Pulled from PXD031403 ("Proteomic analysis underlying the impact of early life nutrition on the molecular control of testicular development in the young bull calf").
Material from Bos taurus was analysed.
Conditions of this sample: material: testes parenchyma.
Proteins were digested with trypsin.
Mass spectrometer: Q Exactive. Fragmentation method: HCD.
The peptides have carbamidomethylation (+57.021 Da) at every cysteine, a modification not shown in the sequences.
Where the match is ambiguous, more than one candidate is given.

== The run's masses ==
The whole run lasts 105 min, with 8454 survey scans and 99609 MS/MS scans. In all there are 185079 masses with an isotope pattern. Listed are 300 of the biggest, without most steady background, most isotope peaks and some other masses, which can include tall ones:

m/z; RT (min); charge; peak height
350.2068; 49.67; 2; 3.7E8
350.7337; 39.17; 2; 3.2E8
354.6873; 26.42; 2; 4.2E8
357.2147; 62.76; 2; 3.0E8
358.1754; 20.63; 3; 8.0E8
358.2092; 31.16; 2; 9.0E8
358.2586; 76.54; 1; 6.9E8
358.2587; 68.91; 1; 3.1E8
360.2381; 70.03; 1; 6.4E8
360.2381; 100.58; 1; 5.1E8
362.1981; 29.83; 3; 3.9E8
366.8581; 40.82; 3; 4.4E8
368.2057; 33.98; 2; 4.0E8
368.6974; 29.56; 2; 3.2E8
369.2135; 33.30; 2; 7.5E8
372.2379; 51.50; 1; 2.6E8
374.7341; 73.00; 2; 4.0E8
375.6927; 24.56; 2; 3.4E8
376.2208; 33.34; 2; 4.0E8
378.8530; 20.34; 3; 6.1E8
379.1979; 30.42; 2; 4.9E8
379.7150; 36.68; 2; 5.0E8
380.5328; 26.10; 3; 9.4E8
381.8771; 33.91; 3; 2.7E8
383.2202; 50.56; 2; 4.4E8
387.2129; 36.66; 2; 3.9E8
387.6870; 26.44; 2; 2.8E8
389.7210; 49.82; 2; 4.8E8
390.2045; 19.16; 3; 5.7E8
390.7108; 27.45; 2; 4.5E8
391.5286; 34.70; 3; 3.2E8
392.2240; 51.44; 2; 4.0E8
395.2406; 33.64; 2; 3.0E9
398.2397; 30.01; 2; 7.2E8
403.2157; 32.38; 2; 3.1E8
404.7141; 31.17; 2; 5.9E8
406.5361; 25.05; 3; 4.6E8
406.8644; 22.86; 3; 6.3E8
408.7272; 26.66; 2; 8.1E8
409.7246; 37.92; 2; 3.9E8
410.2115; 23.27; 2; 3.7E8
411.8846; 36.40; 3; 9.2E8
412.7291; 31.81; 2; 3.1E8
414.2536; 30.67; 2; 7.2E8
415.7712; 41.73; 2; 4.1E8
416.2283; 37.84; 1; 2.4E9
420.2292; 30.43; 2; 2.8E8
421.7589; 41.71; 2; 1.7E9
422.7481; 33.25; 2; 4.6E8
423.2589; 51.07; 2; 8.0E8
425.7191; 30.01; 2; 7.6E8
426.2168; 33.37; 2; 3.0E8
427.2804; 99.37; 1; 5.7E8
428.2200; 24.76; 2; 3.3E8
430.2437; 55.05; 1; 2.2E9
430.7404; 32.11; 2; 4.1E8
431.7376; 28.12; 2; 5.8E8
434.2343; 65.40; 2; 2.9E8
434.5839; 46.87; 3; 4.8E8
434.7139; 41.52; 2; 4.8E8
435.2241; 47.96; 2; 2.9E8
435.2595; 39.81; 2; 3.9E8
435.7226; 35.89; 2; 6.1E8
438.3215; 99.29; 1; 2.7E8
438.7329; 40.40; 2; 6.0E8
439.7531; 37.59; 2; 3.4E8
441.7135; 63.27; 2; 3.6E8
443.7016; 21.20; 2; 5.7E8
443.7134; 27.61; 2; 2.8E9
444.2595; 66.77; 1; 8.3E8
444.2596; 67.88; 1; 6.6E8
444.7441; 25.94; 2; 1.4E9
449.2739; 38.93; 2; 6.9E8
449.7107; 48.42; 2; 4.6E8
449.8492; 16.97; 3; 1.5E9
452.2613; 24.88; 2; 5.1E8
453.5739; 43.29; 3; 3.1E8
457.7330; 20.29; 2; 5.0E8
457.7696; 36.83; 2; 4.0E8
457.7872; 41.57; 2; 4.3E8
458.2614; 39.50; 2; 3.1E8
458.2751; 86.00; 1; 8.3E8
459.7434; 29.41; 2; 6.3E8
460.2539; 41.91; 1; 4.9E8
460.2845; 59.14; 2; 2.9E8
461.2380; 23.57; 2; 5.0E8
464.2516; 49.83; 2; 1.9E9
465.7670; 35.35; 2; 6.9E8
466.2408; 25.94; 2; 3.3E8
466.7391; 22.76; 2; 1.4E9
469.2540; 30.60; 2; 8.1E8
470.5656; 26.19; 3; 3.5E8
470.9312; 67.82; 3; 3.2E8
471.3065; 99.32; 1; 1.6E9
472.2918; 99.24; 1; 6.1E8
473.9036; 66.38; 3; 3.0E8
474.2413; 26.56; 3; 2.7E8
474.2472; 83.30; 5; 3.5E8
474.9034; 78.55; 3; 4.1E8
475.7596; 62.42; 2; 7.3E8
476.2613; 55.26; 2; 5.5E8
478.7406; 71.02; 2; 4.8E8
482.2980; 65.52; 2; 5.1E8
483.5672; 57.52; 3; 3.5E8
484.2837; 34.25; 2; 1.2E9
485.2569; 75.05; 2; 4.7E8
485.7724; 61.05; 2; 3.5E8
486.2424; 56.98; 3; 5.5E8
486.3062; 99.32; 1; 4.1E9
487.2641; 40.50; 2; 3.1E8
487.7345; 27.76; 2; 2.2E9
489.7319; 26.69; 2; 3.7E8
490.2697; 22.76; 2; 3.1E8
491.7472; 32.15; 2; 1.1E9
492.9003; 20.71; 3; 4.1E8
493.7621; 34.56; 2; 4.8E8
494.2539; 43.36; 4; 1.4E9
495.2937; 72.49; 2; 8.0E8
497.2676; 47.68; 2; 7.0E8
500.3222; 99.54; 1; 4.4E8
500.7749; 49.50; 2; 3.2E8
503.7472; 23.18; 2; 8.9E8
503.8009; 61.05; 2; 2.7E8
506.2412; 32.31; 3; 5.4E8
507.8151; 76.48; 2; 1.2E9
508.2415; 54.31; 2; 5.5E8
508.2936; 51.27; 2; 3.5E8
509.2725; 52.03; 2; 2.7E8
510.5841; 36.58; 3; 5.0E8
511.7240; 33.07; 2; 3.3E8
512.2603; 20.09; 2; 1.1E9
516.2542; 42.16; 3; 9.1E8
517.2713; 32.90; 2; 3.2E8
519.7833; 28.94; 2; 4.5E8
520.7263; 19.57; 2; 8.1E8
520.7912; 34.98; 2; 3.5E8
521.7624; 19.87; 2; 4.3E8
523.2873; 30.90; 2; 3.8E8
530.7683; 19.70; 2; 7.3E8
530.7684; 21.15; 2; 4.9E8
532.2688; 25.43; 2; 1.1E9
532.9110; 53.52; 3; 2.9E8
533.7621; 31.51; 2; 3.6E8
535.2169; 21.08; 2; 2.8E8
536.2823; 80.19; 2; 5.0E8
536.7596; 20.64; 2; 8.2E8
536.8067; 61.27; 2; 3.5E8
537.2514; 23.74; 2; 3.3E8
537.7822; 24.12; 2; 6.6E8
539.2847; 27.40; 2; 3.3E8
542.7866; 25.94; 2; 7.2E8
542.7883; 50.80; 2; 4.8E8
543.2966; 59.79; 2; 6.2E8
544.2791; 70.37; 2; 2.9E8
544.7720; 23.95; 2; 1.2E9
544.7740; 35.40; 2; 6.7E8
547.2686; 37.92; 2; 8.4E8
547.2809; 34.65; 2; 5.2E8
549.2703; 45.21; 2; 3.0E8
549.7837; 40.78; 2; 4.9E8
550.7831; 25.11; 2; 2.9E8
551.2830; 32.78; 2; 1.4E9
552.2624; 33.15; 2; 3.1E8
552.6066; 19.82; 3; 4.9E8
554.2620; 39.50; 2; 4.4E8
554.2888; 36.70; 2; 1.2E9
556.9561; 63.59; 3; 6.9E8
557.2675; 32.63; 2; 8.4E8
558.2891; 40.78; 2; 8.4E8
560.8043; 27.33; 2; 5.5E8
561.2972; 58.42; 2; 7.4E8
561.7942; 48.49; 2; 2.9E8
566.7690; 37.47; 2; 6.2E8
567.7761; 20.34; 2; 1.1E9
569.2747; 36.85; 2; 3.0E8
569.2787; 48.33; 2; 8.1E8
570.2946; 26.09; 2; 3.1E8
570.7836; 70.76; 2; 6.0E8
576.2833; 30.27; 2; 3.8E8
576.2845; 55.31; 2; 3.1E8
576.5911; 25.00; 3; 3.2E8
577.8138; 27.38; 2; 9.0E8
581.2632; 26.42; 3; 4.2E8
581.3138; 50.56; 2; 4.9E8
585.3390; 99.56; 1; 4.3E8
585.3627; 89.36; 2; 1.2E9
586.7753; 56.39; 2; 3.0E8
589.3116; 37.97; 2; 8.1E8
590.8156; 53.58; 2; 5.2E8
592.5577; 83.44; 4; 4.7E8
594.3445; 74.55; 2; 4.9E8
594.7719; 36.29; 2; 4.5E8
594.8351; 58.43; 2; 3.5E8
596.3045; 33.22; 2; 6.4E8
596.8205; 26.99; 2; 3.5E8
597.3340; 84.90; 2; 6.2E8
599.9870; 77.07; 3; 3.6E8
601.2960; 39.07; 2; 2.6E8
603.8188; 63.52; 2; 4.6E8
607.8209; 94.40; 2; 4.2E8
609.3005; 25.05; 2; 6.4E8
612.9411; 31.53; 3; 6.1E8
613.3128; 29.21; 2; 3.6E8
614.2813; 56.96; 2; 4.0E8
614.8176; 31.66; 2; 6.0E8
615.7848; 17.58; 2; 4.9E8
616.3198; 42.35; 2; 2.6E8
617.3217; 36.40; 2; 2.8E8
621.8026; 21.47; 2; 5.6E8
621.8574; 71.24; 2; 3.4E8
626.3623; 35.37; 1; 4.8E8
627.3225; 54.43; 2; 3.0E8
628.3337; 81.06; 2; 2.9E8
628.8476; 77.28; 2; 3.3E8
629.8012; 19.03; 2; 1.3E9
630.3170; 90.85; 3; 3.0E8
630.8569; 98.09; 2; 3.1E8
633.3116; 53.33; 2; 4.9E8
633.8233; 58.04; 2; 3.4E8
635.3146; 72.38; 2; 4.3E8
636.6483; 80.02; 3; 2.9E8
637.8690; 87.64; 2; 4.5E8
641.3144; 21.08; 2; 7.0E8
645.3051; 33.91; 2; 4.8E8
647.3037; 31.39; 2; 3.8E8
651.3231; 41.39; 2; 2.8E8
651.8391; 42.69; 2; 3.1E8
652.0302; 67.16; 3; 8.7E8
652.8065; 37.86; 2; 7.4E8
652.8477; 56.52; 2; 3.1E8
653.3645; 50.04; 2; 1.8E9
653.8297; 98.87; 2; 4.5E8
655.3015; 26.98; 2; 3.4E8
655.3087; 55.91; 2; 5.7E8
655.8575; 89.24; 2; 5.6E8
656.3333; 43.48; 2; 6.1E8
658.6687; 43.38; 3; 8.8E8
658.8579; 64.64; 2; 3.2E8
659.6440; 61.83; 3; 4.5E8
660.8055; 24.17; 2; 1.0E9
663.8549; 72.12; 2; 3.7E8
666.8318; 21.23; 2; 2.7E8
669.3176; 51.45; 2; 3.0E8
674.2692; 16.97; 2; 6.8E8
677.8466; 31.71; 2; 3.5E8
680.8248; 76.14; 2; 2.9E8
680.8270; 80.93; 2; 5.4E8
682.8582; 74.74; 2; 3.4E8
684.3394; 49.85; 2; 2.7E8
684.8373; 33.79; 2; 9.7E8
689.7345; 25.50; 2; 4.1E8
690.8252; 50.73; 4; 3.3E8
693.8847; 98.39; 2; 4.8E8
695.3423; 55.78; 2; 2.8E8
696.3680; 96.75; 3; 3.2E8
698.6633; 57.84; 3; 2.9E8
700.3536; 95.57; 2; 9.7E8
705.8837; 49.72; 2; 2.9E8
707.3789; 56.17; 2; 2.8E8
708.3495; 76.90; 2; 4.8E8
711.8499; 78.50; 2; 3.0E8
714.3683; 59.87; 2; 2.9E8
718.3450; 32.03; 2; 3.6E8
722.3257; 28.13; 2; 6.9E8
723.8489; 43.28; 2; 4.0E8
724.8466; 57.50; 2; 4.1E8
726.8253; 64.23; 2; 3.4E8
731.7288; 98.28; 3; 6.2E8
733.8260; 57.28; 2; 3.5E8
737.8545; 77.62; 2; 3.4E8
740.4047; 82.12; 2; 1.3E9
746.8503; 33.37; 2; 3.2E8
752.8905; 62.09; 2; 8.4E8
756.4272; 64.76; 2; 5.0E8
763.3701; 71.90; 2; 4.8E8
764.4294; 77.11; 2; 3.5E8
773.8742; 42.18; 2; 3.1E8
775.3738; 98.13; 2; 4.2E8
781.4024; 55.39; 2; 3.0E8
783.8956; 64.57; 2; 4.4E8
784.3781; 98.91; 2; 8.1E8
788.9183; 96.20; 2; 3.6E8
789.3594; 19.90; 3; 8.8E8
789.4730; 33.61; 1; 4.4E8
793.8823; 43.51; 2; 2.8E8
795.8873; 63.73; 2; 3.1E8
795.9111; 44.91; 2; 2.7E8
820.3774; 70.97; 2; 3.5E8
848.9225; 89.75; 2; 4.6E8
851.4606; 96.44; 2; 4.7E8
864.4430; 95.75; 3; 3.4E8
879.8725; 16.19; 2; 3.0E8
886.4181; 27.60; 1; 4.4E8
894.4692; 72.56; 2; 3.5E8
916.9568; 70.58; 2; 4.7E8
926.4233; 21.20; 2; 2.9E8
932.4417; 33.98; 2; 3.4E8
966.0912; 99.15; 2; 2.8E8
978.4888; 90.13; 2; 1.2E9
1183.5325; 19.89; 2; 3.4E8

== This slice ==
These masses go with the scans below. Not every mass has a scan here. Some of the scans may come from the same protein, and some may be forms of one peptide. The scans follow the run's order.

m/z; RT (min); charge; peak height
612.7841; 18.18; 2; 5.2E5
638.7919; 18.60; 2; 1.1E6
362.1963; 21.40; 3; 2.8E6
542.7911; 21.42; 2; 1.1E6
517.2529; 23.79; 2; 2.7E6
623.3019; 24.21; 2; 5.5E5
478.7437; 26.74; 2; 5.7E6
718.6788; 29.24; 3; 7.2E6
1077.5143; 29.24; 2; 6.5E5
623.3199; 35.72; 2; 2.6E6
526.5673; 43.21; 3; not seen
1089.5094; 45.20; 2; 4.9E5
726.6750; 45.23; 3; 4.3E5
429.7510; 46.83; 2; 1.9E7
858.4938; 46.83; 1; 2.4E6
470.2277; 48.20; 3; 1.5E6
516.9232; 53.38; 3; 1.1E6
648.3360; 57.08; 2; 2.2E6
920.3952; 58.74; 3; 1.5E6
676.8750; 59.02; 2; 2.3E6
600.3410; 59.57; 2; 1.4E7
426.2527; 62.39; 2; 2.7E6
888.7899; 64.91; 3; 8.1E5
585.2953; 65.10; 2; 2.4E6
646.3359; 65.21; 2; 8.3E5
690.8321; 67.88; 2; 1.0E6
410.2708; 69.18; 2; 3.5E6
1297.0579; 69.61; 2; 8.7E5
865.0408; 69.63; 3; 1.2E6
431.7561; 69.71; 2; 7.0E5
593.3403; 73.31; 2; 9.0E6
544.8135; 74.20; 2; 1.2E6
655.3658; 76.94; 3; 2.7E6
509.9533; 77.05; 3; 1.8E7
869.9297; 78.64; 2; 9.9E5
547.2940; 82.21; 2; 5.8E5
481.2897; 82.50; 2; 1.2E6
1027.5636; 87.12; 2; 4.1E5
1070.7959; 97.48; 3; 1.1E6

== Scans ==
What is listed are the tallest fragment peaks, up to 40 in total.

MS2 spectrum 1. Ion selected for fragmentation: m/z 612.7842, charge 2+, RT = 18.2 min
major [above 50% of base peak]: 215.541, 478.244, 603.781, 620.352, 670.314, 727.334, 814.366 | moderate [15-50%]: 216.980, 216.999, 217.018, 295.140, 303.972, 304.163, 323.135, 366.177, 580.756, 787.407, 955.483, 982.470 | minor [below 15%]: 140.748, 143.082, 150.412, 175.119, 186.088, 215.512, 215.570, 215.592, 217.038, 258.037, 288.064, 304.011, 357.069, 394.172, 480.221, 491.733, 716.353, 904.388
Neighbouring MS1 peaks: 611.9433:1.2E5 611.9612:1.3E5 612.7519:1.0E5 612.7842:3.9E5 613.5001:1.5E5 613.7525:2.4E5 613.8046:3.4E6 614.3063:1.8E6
Assignment: QGGPASGPGPDER
Confidence in the match: 99%
Ions assigned:
175.119,y1
304.163,y2
670.314,y6
727.334,y7
814.366,y8
982.470,y10
491.733,y10^2
186.088,b2
323.135,b4-NH3
394.172,b5-NH3
480.221,b6-H2O
904.388,b11-NH3
603.781,precursor-H2O^2

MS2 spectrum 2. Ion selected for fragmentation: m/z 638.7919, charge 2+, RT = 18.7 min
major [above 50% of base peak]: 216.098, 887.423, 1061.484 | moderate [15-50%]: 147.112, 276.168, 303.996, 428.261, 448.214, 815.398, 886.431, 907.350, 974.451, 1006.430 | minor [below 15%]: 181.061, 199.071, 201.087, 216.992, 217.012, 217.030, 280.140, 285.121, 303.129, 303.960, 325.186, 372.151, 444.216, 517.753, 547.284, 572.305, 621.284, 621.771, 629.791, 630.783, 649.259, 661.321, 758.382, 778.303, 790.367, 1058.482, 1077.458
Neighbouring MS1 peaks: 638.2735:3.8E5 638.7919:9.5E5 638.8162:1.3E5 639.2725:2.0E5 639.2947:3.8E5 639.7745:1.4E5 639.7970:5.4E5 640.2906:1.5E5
Assignment: SQSSPENVGDTR
Confidence in the match: 99%
Ions assigned:
276.168,y2
448.214,y4
547.284,y5
661.321,y6
790.367,y7
887.423,y8
444.216,y8^2
974.451,y9
1061.484,y10
216.098,b2
303.129,b3
199.071,b2-NH3
285.121,b3-H2O
372.151,b4-H2O
629.791,precursor-H2O^2
Apparently also in the isolation window: GCGDAGGSADGPVR, 2+, precursor 638.27. Ions: y4 428.261, y8 758.382, y9 815.398, y10 886.431, y12 1058.482

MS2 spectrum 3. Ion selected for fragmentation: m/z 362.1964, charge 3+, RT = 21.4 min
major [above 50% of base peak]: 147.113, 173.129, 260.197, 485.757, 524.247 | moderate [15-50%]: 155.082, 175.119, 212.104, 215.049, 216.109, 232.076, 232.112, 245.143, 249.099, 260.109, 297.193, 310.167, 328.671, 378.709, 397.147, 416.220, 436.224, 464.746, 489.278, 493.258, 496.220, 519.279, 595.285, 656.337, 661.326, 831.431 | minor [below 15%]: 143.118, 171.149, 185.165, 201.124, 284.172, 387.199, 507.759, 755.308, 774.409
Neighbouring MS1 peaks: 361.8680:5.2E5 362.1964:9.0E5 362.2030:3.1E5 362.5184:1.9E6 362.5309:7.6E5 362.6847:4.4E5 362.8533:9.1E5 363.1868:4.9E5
Assignment: VGPGLGDGERK
Confidence in the match: 99%
Ions assigned:
147.113,y1
489.278,y4
245.143,y4^2
661.326,y6
774.409,y7
831.431,y8
416.220,y8^2
464.746,y9^2
310.167,y9^3
493.258,y10^2
212.104,internal GPG

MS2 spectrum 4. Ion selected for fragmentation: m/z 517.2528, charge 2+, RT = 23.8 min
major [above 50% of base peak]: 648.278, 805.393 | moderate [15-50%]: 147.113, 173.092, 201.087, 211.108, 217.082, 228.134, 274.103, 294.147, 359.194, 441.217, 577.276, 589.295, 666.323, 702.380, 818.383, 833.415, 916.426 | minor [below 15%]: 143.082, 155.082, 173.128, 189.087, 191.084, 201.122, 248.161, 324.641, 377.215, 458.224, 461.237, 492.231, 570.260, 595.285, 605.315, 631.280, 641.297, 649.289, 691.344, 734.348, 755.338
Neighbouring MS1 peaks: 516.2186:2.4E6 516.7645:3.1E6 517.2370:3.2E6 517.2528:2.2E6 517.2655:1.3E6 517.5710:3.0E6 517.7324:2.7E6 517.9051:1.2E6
Assignment: AEMLQNEAK
Confidence in the match: 99%
Ions assigned:
147.113,y1
461.237,y4
589.295,y5
702.380,y6
833.415,y7
201.087,b2
201.122,y2-NH3
173.092,a2
Apparently also in the isolation window: EVHTQAENAEFM[Oxidation]K, 3+, precursor 517.24. Ions: y2 294.147, y3 441.217, y4 570.260, b5 595.285, y5 641.297, b6 666.323, y6 755.338

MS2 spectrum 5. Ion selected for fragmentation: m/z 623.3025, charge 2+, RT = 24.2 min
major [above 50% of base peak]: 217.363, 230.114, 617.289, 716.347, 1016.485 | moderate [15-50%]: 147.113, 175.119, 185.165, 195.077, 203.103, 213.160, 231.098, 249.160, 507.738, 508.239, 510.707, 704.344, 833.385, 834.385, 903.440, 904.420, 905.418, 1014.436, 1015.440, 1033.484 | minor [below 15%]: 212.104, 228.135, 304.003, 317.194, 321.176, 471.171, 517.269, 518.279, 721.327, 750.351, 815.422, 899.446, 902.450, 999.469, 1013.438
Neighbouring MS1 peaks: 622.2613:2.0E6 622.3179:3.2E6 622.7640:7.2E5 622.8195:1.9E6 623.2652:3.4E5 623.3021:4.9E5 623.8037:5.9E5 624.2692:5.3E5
Assignment: TQNSVPDEEVK
Confidence in the match: 99%
Ions assigned:
147.113,y1
716.347,y6
815.422,y7
902.450,y8
1016.485,y9
230.114,b2
999.469,y9-NH3
212.104,b2-H2O
471.171,internal PDEE

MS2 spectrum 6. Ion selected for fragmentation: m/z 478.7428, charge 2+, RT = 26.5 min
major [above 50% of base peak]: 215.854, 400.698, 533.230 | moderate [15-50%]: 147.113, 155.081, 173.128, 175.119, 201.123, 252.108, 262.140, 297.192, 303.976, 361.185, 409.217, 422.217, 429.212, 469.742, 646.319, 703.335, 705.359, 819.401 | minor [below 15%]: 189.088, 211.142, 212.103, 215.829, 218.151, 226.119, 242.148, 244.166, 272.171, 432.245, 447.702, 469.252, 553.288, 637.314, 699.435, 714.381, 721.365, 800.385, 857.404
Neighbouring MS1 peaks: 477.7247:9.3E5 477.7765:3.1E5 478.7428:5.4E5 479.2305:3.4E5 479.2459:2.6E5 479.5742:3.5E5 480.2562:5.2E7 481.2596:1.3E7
Relative to scan 3, the neutral mass is about 128.10 Da lighter. Moved by the same mass, divided by the ion's charge: scan 3's y4 to 361.185 (y3 here), y6 to 533.230 (y5 here), y7 to 646.319 (y6 here), y8 to 703.335 (y7 here), y9^2 to 400.698 (y8^2 here).
Assignment: VGPGLGDGER
Confidence in the match: 99%
Ions assigned:
175.119,y1
361.185,y3
533.230,y5
646.319,y6
703.335,y7
800.385,y8
400.698,y8^2
857.404,y9
429.212,y9^2
469.742,precursor-H2O^2
212.103,internal GPG

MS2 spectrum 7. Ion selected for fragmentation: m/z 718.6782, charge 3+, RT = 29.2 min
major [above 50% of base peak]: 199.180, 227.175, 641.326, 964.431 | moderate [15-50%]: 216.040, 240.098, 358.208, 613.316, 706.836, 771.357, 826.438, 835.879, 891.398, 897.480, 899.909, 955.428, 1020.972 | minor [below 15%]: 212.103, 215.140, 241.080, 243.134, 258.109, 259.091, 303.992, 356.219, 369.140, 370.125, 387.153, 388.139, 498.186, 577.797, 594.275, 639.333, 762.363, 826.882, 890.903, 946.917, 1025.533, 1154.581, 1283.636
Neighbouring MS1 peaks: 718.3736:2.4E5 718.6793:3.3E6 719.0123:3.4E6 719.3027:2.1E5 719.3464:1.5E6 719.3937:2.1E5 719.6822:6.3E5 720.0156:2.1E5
Assignment: ILEQEEEEEQAGKPGEPNK
Confidence in the match: 99%
Ions assigned:
358.208,y3
641.326,y6
826.438,y8
897.480,y9
1025.533,y10
1154.581,y11
577.797,y11^2
706.836,y13^2
771.357,y14^2
835.879,y15^2
899.909,y16^2
964.431,y17^2
1020.972,y18^2
227.175,b2
356.219,b3
613.316,b5
826.882,y15-H2O^2
890.903,y16-H2O^2
891.398,y16-NH3^2
955.428,y17-H2O^2
199.180,a2
212.103,internal PN
215.140,internal LE-CO
240.098,internal EQ-H2O
241.080,internal EE-H2O
243.134,internal LE
258.109,internal EQ
259.091,internal EE
369.140,internal EQE-H2O
387.153,internal EQE

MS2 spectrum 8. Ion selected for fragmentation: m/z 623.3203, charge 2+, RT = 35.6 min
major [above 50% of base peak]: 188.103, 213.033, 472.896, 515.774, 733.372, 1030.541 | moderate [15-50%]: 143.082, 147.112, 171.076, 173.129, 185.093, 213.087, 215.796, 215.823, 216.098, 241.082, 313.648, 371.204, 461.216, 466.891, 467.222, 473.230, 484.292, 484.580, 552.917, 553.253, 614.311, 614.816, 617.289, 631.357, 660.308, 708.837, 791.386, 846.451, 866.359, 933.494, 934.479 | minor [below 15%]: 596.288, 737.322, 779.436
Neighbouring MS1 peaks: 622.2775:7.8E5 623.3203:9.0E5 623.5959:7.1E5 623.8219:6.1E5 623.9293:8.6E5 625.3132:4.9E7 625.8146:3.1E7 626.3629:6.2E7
Assignment: NTPSISEEQIK
Confidence in the match: 99%
Ions assigned:
147.112,y1
733.372,y6
846.451,y7
933.494,y8
1030.541,y9
515.774,y9^2
216.098,b2
188.103,a2
614.311,precursor-H2O^2
614.816,precursor-H2O^2 isotope

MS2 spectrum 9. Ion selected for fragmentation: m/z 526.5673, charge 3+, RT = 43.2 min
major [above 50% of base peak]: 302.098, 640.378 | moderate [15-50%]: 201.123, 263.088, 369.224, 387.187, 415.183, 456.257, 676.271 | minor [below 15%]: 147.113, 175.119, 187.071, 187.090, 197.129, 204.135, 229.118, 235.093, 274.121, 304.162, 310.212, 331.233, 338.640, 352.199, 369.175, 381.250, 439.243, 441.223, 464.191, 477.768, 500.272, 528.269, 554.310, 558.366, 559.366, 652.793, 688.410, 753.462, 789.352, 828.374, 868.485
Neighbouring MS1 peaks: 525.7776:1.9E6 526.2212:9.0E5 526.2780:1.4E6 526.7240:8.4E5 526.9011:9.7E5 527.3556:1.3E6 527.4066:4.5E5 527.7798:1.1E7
Assignment: LCTDLM[Oxidation]NCLHER
Confidence in the match: 90%
Ions assigned:
175.119,y1
304.162,y2
441.223,y3
554.310,y4
828.374,y6
652.793,y10^2
274.121,b2
789.352,precursor^2

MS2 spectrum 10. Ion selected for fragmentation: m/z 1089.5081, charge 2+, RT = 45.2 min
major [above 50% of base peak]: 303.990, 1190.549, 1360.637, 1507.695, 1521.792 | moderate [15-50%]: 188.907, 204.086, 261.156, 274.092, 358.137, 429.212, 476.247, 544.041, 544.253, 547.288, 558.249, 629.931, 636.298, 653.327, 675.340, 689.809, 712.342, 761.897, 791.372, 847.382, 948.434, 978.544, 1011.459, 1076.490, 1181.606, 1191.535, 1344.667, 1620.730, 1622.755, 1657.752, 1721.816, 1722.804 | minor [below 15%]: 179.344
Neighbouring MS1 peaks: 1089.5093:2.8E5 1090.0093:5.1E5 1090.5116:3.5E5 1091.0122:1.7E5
Assignment: NADGVTLM[Oxidation]GINQTGDQASQNK
Confidence in the match: 99%
Ions assigned:
261.156,y2
476.247,y4
547.288,y5
675.340,y6
847.382,y8
948.434,y9
1076.490,y10
1190.549,y11
1360.637,y13
1507.695,y14
1721.816,y16
358.137,b4
558.249,b6
653.327,b7-H2O

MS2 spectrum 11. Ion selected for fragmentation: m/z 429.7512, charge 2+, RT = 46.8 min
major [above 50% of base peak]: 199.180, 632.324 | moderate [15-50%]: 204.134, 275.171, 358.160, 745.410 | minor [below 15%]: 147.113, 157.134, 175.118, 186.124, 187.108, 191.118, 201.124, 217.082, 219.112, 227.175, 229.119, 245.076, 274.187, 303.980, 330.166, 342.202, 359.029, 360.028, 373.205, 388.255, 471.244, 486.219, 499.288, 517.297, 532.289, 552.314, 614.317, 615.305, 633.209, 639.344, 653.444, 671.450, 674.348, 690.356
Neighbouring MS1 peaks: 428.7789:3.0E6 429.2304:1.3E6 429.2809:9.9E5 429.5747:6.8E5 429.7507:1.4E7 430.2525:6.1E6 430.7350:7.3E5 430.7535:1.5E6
Assignment: LLDELAGK
Confidence in the match: 99%
Ions assigned:
147.113,y1
204.134,y2
275.171,y3
388.255,y4
517.297,y5
632.324,y6
745.410,y7
373.205,y7^2
227.175,b2
342.202,b3
471.244,b4
186.124,y2-H2O
187.108,y2-NH3
499.288,y5-H2O
614.317,y6-H2O
199.180,a2
201.124,internal LD-CO
217.082,internal DE-CO
229.119,internal LD
245.076,internal DE
358.160,internal LDE

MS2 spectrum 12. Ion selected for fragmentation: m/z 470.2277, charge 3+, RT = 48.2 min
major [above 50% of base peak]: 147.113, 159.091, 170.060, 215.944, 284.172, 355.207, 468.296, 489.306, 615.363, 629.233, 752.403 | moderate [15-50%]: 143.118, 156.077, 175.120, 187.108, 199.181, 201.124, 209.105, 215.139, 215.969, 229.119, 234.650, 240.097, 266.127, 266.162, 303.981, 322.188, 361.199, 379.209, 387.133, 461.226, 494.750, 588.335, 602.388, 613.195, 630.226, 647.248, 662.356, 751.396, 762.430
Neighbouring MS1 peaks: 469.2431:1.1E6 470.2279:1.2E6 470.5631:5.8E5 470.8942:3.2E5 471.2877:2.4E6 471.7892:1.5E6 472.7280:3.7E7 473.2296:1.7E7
Assignment: QQM[Oxidation]QDFFLAHK
Confidence in the match: 99%
Ions assigned:
147.113,y1
284.172,y2
355.207,y3
468.296,y4
234.650,y4^2
615.363,y5
762.430,y6
647.248,b5
266.162,y2-H2O
494.750,y8-NH3^2
240.097,b2-NH3
387.133,b3-NH3
629.233,b5-H2O
630.226,b5-NH3
209.105,internal AH
322.188,internal LAH

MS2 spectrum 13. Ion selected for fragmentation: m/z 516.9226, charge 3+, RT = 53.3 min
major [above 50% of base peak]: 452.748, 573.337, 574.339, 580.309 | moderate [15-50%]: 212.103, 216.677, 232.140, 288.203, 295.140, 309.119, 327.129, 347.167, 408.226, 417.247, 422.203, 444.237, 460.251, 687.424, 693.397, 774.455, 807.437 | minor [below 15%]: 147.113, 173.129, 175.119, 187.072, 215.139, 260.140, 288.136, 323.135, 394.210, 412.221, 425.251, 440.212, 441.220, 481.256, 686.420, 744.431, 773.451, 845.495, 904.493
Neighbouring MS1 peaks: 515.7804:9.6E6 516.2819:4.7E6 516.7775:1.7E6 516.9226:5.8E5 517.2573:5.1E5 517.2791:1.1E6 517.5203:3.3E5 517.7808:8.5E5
Assignment: ADKPDLGEINSFDK
Confidence in the match: 60%
Runners-up: something else 40%
Ions assigned:
147.113,y1
187.072,b2
412.221,b4
394.210,b4-H2O
Apparently also in the isolation window: EGASILLDGR, 2+, precursor 515.78. Ions: y1 175.119, y2 232.140, y3 347.167, y4 460.251, y5 573.337, y6 686.420, y7 773.451

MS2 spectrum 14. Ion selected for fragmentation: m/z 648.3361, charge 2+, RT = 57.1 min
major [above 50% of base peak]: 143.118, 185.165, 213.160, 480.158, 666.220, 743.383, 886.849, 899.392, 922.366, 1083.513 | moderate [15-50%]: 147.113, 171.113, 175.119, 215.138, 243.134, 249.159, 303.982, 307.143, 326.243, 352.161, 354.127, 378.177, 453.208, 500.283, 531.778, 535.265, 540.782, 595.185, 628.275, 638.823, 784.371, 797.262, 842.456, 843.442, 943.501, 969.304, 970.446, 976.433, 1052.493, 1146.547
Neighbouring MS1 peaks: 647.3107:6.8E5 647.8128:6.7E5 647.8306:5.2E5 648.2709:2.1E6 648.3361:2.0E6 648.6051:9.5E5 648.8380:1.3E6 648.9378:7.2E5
Assignment: LVLADGVSYACK
Confidence in the match: 99%
Ions assigned:
147.113,y1
307.143,y2
378.177,y3
628.275,y5
784.371,y7
899.392,y8
1083.513,y10
213.160,b2
326.243,b3
185.165,a2

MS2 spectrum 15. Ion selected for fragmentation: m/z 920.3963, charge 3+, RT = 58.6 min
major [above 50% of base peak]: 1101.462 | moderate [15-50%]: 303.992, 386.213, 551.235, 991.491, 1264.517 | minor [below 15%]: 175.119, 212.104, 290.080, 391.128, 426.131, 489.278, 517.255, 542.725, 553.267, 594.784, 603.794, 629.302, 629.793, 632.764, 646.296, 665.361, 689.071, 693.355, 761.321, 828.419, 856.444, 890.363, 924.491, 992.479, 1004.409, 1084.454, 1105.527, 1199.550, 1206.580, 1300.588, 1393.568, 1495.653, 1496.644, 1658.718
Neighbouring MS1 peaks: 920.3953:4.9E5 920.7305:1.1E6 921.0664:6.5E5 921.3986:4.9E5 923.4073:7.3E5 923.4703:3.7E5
Assignment: IVHSLDYYNTCEYPNEDEMPNR
Confidence in the match: 99%
Ions assigned:
175.119,y1
386.213,y3
517.255,y4
646.296,y5
761.321,y6
890.363,y7
1004.409,y8
1101.462,y9
551.235,y9^2
1264.517,y10
632.764,y10^2
1393.568,y11
665.361,b6
828.419,b7
991.491,b8
1105.527,b9
553.267,b9^2
1206.580,b10
603.794,b10^2
1495.653,b12
1658.718,b13
542.725,y9-NH3^2
594.784,b10-H2O^2
212.104,internal PN
290.080,internal CE
391.128,internal TCE

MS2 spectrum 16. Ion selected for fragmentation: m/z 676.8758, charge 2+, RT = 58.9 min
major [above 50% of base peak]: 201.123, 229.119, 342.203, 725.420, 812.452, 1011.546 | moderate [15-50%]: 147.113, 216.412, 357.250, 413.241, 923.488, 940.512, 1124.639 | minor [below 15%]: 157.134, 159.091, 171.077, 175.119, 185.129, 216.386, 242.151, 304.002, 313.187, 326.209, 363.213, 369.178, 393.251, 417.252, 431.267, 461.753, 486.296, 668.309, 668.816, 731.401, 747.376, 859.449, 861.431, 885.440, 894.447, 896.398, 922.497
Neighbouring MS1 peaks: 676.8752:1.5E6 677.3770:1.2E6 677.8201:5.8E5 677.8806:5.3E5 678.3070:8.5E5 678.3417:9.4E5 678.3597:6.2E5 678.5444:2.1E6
Assignment: DILAQSPAAEPLK
Confidence in the match: 99%
Ions assigned:
147.113,y1
357.250,y3
486.296,y4
725.420,y7
363.213,y7^2
812.452,y8
940.512,y9
1011.546,y10
1124.639,y11
229.119,b2
342.203,b3
413.241,b4
922.497,y9-H2O
923.488,y9-NH3
461.753,y9-H2O^2
201.123,a2
157.134,internal LA-CO
185.129,internal LA
313.187,internal LAQ
369.178,internal PAAE

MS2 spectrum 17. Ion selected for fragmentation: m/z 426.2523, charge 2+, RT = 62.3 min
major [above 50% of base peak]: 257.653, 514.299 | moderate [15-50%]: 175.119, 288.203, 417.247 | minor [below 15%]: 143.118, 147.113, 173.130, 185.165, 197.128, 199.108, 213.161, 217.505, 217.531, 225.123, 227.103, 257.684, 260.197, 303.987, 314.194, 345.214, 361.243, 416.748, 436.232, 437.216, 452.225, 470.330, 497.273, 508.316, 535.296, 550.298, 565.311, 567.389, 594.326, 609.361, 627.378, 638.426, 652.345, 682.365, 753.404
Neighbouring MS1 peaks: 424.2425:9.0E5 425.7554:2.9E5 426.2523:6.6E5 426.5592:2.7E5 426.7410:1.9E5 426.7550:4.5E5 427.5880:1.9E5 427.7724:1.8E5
Assignment: [Gln->pyro-Glu]-QLLPLER
Confidence in the match: 90%
Ions assigned:
175.119,y1
417.247,y3
514.299,y4
257.653,y4^2
627.378,y5
314.194,y5^2
225.123,b2
497.273,y4-NH3
197.128,a2

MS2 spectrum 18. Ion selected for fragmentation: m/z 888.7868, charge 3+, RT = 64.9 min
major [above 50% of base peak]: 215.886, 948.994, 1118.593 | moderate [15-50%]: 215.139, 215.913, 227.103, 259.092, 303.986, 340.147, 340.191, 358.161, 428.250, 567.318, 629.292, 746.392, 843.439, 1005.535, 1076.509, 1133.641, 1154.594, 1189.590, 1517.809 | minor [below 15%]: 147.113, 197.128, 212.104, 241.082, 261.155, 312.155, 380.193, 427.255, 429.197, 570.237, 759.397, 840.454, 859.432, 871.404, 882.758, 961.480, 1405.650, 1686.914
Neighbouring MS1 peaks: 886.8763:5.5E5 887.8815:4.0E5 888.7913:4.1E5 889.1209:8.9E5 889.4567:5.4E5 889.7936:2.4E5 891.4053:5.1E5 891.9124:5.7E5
Assignment: EEVAPEIPNPAPDTAPPVPDRPVEK
Confidence in the match: 90%
Ions assigned:
147.113,y1
840.454,y7
1133.641,y10
567.318,y10^2
1517.809,y14
759.397,y14^2
843.439,y16^2
948.994,y18^2
1005.535,y19^2
1118.593,y21^2
259.092,b2
358.161,b3
429.197,b4
1076.509,b10
241.082,b2-H2O
340.147,b3-H2O
961.480,b9-H2O
197.128,internal PV
212.104,internal PN
227.103,internal PE
312.155,internal VPD
380.193,internal PNPA

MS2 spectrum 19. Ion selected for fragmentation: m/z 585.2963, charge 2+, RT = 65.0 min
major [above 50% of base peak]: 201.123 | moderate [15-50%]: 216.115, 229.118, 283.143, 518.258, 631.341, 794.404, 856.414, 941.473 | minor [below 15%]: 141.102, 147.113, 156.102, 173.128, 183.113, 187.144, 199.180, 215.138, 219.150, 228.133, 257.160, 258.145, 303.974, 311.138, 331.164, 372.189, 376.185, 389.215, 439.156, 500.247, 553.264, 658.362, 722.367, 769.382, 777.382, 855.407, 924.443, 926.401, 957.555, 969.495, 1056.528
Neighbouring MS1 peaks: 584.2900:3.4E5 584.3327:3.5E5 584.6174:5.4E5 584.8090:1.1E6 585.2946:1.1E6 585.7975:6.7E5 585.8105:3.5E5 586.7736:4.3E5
Assignment: DIFYLENQK
Confidence in the match: 99%
Ions assigned:
147.113,y1
389.215,y3
518.258,y4
631.341,y5
794.404,y6
941.473,y7
229.118,b2
376.185,b3
257.160,y2-H2O
258.145,y2-NH3
372.189,y3-NH3
500.247,y4-H2O
777.382,y6-NH3
924.443,y7-NH3
201.123,a2
283.143,internal FY-CO
311.138,internal FY
553.264,internal FYLE

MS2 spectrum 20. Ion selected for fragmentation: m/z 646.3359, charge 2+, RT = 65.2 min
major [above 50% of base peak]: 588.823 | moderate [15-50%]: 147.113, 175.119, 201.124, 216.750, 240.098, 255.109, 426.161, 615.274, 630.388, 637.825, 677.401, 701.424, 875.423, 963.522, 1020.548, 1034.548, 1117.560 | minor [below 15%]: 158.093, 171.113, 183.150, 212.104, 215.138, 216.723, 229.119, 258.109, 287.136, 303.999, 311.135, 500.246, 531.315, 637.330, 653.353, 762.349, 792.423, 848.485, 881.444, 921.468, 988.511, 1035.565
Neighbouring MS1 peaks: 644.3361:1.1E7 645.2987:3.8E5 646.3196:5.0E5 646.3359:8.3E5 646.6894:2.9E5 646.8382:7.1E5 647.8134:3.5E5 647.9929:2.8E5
Assignment: DRVEDFILER
Confidence in the match: 99%
Ions assigned:
175.119,y1
677.401,y5
792.423,y6
921.468,y7
1020.548,y8
588.823,y9^2
500.246,b4
615.274,b5
762.349,b6
875.423,b7
988.511,b8
1117.560,b9
158.093,y1-NH3
287.136,y2-NH3
255.109,b2-NH3
637.330,precursor-H2O^2
637.825,precursor-NH3^2
201.124,internal VE-CO
229.119,internal VE

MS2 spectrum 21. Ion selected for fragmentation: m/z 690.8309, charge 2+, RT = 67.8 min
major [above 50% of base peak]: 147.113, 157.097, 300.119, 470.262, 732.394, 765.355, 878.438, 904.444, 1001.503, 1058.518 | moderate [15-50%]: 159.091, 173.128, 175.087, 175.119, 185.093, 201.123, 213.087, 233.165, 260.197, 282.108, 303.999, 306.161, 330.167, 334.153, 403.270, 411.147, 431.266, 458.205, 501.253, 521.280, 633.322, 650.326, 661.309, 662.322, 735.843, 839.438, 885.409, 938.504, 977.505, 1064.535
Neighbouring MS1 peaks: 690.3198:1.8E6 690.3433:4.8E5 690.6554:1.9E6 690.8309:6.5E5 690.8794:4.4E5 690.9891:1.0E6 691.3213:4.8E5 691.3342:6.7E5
Assignment: VGCSVLDEAFQR
Confidence in the match: 99%
Ions assigned:
175.119,y1
521.280,y4
650.326,y5
765.355,y6
878.438,y7
977.505,y8
1064.535,y9
157.097,b2

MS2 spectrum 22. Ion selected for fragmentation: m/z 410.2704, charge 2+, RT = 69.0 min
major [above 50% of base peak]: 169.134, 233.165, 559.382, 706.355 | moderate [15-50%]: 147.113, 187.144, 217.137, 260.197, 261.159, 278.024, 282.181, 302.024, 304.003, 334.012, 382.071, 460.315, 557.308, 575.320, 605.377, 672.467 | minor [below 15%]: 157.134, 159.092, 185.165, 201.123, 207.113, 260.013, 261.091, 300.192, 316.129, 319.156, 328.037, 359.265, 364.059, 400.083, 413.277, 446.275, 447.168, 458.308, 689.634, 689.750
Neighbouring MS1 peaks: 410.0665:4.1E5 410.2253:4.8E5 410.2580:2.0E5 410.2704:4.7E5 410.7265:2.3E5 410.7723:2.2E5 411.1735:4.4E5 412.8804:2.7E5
Assignment: FLVTVIK
Confidence in the match: 95%
Ions assigned:
147.113,y1
260.197,y2
359.265,y3
460.315,y4
559.382,y5
672.467,y6
261.159,b2
233.165,a2
282.181,internal VTV-H2O
300.192,internal VTV
413.277,internal LVTV

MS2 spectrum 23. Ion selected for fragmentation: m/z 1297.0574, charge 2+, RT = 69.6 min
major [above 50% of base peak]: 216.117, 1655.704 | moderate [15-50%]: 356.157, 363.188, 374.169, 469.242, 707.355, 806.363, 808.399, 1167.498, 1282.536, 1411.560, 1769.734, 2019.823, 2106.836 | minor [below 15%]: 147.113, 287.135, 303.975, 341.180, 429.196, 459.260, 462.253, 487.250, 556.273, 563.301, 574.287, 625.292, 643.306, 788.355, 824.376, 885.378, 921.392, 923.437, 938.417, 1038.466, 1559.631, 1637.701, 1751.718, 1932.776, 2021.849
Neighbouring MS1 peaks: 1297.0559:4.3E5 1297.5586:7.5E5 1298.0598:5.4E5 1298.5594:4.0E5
Assignment: SAQSLSSYNPFEDEDDTGSTVSEK
Confidence in the match: 99%
Ions assigned:
147.113,y1
363.188,y3
462.253,y4
563.301,y5
707.355,y7
808.399,y8
923.437,y9
1038.466,y10
1167.498,y11
1282.536,y12
1411.560,y13
1655.704,y15
1769.734,y16
885.378,y16^2
1932.776,y17
2019.823,y18
2106.836,y19
287.135,b3
374.169,b4
487.250,b5
574.287,b6
824.376,b8
938.417,b9
1637.701,y15-H2O
1751.718,y16-H2O
356.157,b4-H2O
469.242,b5-H2O
556.273,b6-H2O
643.306,b7-H2O
806.363,b8-H2O
921.392,b9-NH3

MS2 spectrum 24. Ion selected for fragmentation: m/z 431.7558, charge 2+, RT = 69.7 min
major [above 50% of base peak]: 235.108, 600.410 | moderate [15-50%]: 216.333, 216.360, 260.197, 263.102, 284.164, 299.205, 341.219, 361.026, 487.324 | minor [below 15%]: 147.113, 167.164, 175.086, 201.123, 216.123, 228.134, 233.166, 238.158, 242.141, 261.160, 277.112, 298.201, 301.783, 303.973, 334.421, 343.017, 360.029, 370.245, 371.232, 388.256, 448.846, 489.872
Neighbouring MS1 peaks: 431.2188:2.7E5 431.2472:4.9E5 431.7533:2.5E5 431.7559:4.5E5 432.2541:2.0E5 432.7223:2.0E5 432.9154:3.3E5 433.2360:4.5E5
Assignment: DFLVQIK
Confidence in the match: 99%
Ions assigned:
147.113,y1
260.197,y2
388.256,y3
487.324,y4
600.410,y5
263.102,b2
370.245,y3-H2O
371.232,y3-NH3
235.108,a2
228.134,internal VQ
233.166,internal FL-CO
261.160,internal FL
341.219,internal LVQ

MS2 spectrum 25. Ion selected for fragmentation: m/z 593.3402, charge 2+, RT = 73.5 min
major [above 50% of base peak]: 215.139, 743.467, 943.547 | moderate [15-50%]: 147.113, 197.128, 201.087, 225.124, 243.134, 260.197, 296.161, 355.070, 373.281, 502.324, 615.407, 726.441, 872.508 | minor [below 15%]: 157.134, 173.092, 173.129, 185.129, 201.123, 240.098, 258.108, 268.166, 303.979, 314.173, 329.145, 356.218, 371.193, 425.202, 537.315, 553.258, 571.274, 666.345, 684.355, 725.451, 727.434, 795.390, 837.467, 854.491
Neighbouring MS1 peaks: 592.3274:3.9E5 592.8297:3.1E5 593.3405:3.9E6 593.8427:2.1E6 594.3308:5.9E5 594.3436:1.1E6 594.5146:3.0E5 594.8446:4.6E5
Assignment: ELAEQLELIK
Confidence in the match: 99%
Ions assigned:
147.113,y1
260.197,y2
373.281,y3
502.324,y4
615.407,y5
743.467,y6
872.508,y7
943.547,y8
243.134,b2
314.173,b3
571.274,b5
684.355,b6
725.451,y6-H2O
726.441,y6-NH3
854.491,y7-H2O
225.124,b2-H2O
296.161,b3-H2O
425.202,b4-H2O
553.258,b5-H2O
666.345,b6-H2O
795.390,b7-H2O
215.139,a2
157.134,internal LA-CO
173.092,internal AE-CO
185.129,internal LA
201.087,internal AE
240.098,internal EQ-H2O
258.108,internal EQ
329.145,internal AEQ
356.218,internal LEL
371.193,internal EQL

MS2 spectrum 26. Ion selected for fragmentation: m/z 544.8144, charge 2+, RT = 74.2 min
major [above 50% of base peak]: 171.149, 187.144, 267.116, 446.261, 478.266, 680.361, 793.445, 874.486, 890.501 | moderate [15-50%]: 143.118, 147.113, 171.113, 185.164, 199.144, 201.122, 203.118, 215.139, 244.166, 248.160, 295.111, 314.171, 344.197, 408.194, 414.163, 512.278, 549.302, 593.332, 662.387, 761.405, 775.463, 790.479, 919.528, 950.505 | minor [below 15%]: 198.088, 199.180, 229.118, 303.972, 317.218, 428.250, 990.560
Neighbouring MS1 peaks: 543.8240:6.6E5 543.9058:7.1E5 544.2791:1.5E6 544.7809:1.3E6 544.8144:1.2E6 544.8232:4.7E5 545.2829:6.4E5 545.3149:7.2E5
Assignment: TLISDIEAVK
Confidence in the match: 85%
Runners-up: something else 15%
Ions assigned:
147.113,y1
317.218,y3
446.261,y4
761.405,y7
874.486,y8
215.139,b2
428.250,y4-H2O
187.144,a2
314.171,internal IEA
Apparently also in the isolation window: M[Oxidation]FLSFPTTK, 2+, precursor 544.28. Ions: y2 248.160, b2 295.111, b3 408.194, y5 593.332, y6 680.361, y7 793.445

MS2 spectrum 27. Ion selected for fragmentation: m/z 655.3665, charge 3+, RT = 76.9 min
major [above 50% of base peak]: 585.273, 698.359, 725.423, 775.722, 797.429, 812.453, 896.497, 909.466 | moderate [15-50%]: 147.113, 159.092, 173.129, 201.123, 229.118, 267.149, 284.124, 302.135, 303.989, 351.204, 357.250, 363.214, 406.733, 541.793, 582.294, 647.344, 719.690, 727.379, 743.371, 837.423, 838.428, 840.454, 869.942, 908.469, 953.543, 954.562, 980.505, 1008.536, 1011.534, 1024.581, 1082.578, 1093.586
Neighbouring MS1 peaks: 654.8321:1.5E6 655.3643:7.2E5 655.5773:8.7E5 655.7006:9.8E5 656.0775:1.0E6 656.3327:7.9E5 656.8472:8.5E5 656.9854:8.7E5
Against scan 16, the neutral mass is about 611.34 Da heavier. Shared peaks include that scan's y1, y3, y7, y7^2 and y8. Moved by the same mass: scan 16's b2 to 840.454 (b7 here), b3 to 953.543 (b8 here), b4 to 1024.581 (b9 here).
Assignment: VNEIRDILAQSPAAEPLK
Confidence in the match: 90%
Ions assigned:
147.113,y1
357.250,y3
725.423,y7
363.214,y7^2
812.453,y8
406.733,y8^2
727.379,b6
840.454,b7
953.543,b8
1024.581,b9

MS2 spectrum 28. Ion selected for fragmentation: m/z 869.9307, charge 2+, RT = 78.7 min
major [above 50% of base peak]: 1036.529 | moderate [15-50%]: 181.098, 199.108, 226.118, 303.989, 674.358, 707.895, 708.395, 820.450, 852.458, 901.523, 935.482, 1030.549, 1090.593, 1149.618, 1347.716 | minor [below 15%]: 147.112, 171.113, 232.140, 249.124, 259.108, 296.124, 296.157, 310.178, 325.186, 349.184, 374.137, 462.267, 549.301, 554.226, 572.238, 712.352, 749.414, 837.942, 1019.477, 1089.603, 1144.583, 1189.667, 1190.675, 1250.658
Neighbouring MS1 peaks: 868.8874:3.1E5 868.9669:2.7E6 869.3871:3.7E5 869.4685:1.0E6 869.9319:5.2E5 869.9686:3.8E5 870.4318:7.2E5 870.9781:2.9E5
Assignment: EFDPTITDASLSLSSR
Confidence in the match: 99%
Ions assigned:
349.184,y3
462.267,y4
549.301,y5
749.414,y7
820.450,y8
935.482,y9
1036.529,y10
1149.618,y11
1250.658,y12
1347.716,y13
674.358,y13^2
259.108,b2-H2O
374.137,b3-H2O
572.238,b5-H2O
249.124,a2
171.113,internal PT-CO
181.098,internal PT-H2O
199.108,internal PT

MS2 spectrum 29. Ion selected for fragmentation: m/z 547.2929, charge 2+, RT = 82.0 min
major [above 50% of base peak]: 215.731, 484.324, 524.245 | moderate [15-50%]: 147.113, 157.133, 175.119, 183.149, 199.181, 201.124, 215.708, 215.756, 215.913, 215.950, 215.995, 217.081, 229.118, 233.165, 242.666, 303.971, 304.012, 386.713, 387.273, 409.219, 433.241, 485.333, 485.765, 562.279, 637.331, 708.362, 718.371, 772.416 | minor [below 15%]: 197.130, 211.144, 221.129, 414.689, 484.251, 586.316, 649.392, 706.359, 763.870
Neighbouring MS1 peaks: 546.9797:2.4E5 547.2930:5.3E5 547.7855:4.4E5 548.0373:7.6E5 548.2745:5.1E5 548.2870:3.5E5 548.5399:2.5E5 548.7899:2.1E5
Assignment: none found

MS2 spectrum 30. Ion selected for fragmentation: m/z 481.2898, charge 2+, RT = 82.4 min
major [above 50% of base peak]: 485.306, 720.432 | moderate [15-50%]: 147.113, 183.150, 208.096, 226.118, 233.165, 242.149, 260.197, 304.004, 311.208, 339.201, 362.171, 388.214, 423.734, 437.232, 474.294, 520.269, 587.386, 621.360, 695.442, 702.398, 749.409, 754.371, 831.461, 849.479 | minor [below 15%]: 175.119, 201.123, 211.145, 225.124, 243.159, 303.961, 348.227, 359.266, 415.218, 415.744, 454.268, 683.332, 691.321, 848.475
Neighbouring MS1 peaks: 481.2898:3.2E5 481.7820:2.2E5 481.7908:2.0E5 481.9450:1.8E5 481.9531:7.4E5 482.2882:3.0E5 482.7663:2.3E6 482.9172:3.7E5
Assignment: LQVFDVLK
Confidence in the match: 99%
Ions assigned:
147.113,y1
260.197,y2
359.266,y3
474.294,y4
621.360,y5
720.432,y6
848.475,y7
242.149,b2
831.461,y7-NH3
415.744,y7-H2O^2
225.124,b2-NH3
362.171,internal VFD
Apparently also in the isolation window: LWHLQAPLPAGIK, 3+, precursor 481.95. Ions: b3 437.232, y5 485.306, y7 695.442, b6 749.409

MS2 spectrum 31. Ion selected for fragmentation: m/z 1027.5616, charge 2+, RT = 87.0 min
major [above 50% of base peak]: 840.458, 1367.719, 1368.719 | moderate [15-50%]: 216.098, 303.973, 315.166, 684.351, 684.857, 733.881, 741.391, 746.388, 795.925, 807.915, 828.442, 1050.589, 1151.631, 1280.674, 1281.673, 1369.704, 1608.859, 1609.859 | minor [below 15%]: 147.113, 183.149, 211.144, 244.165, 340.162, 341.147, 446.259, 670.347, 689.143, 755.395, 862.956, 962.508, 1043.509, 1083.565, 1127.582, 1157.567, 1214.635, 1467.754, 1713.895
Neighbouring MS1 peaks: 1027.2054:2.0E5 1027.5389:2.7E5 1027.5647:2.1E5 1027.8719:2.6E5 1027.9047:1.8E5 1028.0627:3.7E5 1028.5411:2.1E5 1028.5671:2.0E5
Assignment: VALRGEDVPLTEQTVSQVL
Confidence in the match: 90%
Ions assigned:
446.259,y4
741.391,b7
840.458,b8
1050.589,b10
1151.631,b11
1280.674,b12
755.395,b14^2
1608.859,b15
746.388,b14-H2O^2
795.925,b15-H2O^2
315.166,internal VSQ
1281.673,b12 isotope
1609.859,b15 isotope

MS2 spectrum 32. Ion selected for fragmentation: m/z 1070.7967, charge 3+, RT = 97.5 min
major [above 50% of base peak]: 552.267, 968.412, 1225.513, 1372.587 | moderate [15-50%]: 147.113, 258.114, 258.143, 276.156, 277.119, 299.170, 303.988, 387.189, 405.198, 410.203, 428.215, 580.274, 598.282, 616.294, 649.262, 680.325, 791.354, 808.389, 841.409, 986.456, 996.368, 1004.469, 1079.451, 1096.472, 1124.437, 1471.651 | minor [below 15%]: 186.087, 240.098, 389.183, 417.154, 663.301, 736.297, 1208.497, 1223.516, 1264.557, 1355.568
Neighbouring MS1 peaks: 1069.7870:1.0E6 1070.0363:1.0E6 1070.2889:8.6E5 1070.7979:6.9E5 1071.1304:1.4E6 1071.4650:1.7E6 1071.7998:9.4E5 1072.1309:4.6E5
Assignment: ELGQSTPQYMESMEQVFEQCQQFEEK
Confidence in the match: 99%
Ions assigned:
147.113,y1
276.156,y2
405.198,y3
552.267,y4
680.325,y5
808.389,y6
968.412,y7
1096.472,y8
1225.513,y9
1372.587,y10
1471.651,y11
428.215,b4
616.294,b6
841.409,b8
1004.469,b9
1264.557,b11
258.143,y2-H2O
387.189,y3-H2O
663.301,y5-NH3
791.354,y6-NH3
1079.451,y8-NH3
1208.497,y9-NH3
1355.568,y10-NH3
410.203,b4-H2O
598.282,b6-H2O
986.456,b9-H2O
186.087,internal GQ
277.119,internal FE
299.170,internal LGQ
389.183,internal PQY
417.154,internal QCQ
649.262,internal PQYME
736.297,internal PQYMES

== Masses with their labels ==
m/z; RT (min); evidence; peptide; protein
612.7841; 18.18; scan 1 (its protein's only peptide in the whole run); QGGPASGPGPDER; LENG1 (rests on one peptide)
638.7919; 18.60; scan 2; SQSSPENVGDTR; CAMSAP2
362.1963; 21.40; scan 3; VGPGLGDGERK; SRRT
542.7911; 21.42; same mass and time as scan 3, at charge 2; VGPGLGDGERK; SRRT
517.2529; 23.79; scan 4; AEMLQNEAK; LAMB1
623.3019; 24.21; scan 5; TQNSVPDEEVK; L-caldesmon (Q8HYY3)
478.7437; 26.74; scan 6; VGPGLGDGER; SRRT
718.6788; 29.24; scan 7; ILEQEEEEEQAGKPGEPNK; SRRT
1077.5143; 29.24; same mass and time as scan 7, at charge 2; ILEQEEEEEQAGKPGEPNK; SRRT
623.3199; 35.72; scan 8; NTPSISEEQIK; PHAX
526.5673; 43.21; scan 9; LCTDLM[Oxidation]NCLHER; PACSIN2
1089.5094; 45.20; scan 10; NADGVTLM[Oxidation]GINQTGDQASQNK; PACSIN2
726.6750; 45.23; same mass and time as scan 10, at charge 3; NADGVTLM[Oxidation]GINQTGDQASQNK; PACSIN2
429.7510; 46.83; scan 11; LLDELAGK; LAMB1
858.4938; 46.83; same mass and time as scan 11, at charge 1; LLDELAGK; LAMB1
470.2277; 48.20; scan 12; QQM[Oxidation]QDFFLAHK; SRRT
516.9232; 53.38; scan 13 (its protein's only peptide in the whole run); ADKPDLGEINSFDK (uncertain); TMSB10, if the peptide is right (rests on one peptide)
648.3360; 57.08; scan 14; LVLADGVSYACK; NPEPL1
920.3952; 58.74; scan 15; IVHSLDYYNTCEYPNEDEMPNR; SRRT
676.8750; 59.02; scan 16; DILAQSPAAEPLK; LAMB1
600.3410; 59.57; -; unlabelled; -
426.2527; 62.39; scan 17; [Gln->pyro-Glu]-QLLPLER; CAMKK1
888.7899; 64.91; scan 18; EEVAPEIPNPAPDTAPPVPDRPVEK; CASC3
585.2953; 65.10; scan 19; DIFYLENQK; PHAX
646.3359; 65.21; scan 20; DRVEDFILER; LAMB1
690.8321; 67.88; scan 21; VGCSVLDEAFQR; HEXA
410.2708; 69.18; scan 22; FLVTVIK; XPO1
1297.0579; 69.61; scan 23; SAQSLSSYNPFEDEDDTGSTVSEK; PACSIN2
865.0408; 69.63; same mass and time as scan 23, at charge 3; SAQSLSSYNPFEDEDDTGSTVSEK; PACSIN2
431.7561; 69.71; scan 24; DFLVQIK; XPO1
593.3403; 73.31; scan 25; ELAEQLELIK; LAMB1
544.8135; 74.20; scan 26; TLISDIEAVK; TSPAN14
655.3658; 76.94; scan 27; VNEIRDILAQSPAAEPLK; LAMB1
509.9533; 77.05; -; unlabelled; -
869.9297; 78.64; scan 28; EFDPTITDASLSLSSR; L-caldesmon (Q8HYY3)
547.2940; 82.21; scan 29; unlabelled; -
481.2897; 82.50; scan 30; LQVFDVLK; Acetylserotonin O-methyltransferase like (A0ABI0NWZ4)
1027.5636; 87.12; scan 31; VALRGEDVPLTEQTVSQVL; COPZ1
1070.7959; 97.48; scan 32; ELGQSTPQYMESMEQVFEQCQQFEEK; PACSIN2

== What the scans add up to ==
- Scans 3, 6, 7, 12 and 15: 5 peptides of Serrate RNA effector molecule homolog (SRRT, A4IFB1). These scans cover residues 182-192, 267-285, 291-301 and 618-639 of its 876 residues.
- Scans 4, 11, 16, 20, 25 and 27: 6 peptides of Laminin subunit beta-1 (LAMB1, F1MNT4). These scans cover residues 1227-1244, 1301-1310, 1354-1363, 1377-1384 and 1719-1727 of its 1786 residues.
- Scans 5 and 28: 2 peptides of L-caldesmon (Q8HYY3). These scans cover residues 70-80 and 120-135 of its 535 residues.
- Scans 8 and 19: 2 peptides of Phosphorylated adapter RNA export protein (PHAX, Q3MHI4). These scans cover residues 295-314 of its 394 residues.
- Scans 9, 10, 23 and 32: 4 peptides of Protein kinase C and casein kinase substrate in neurons 2 (PACSIN2, Q1RMR9). These scans cover residues 37-48, 214-239, 320-340 and 354-377 of its 486 residues.
- Scans 22 and 24: 2 peptides of Exportin-1 (XPO1, E1BE98). These scans cover residues 516-522 and 1017-1023 of its 1071 residues.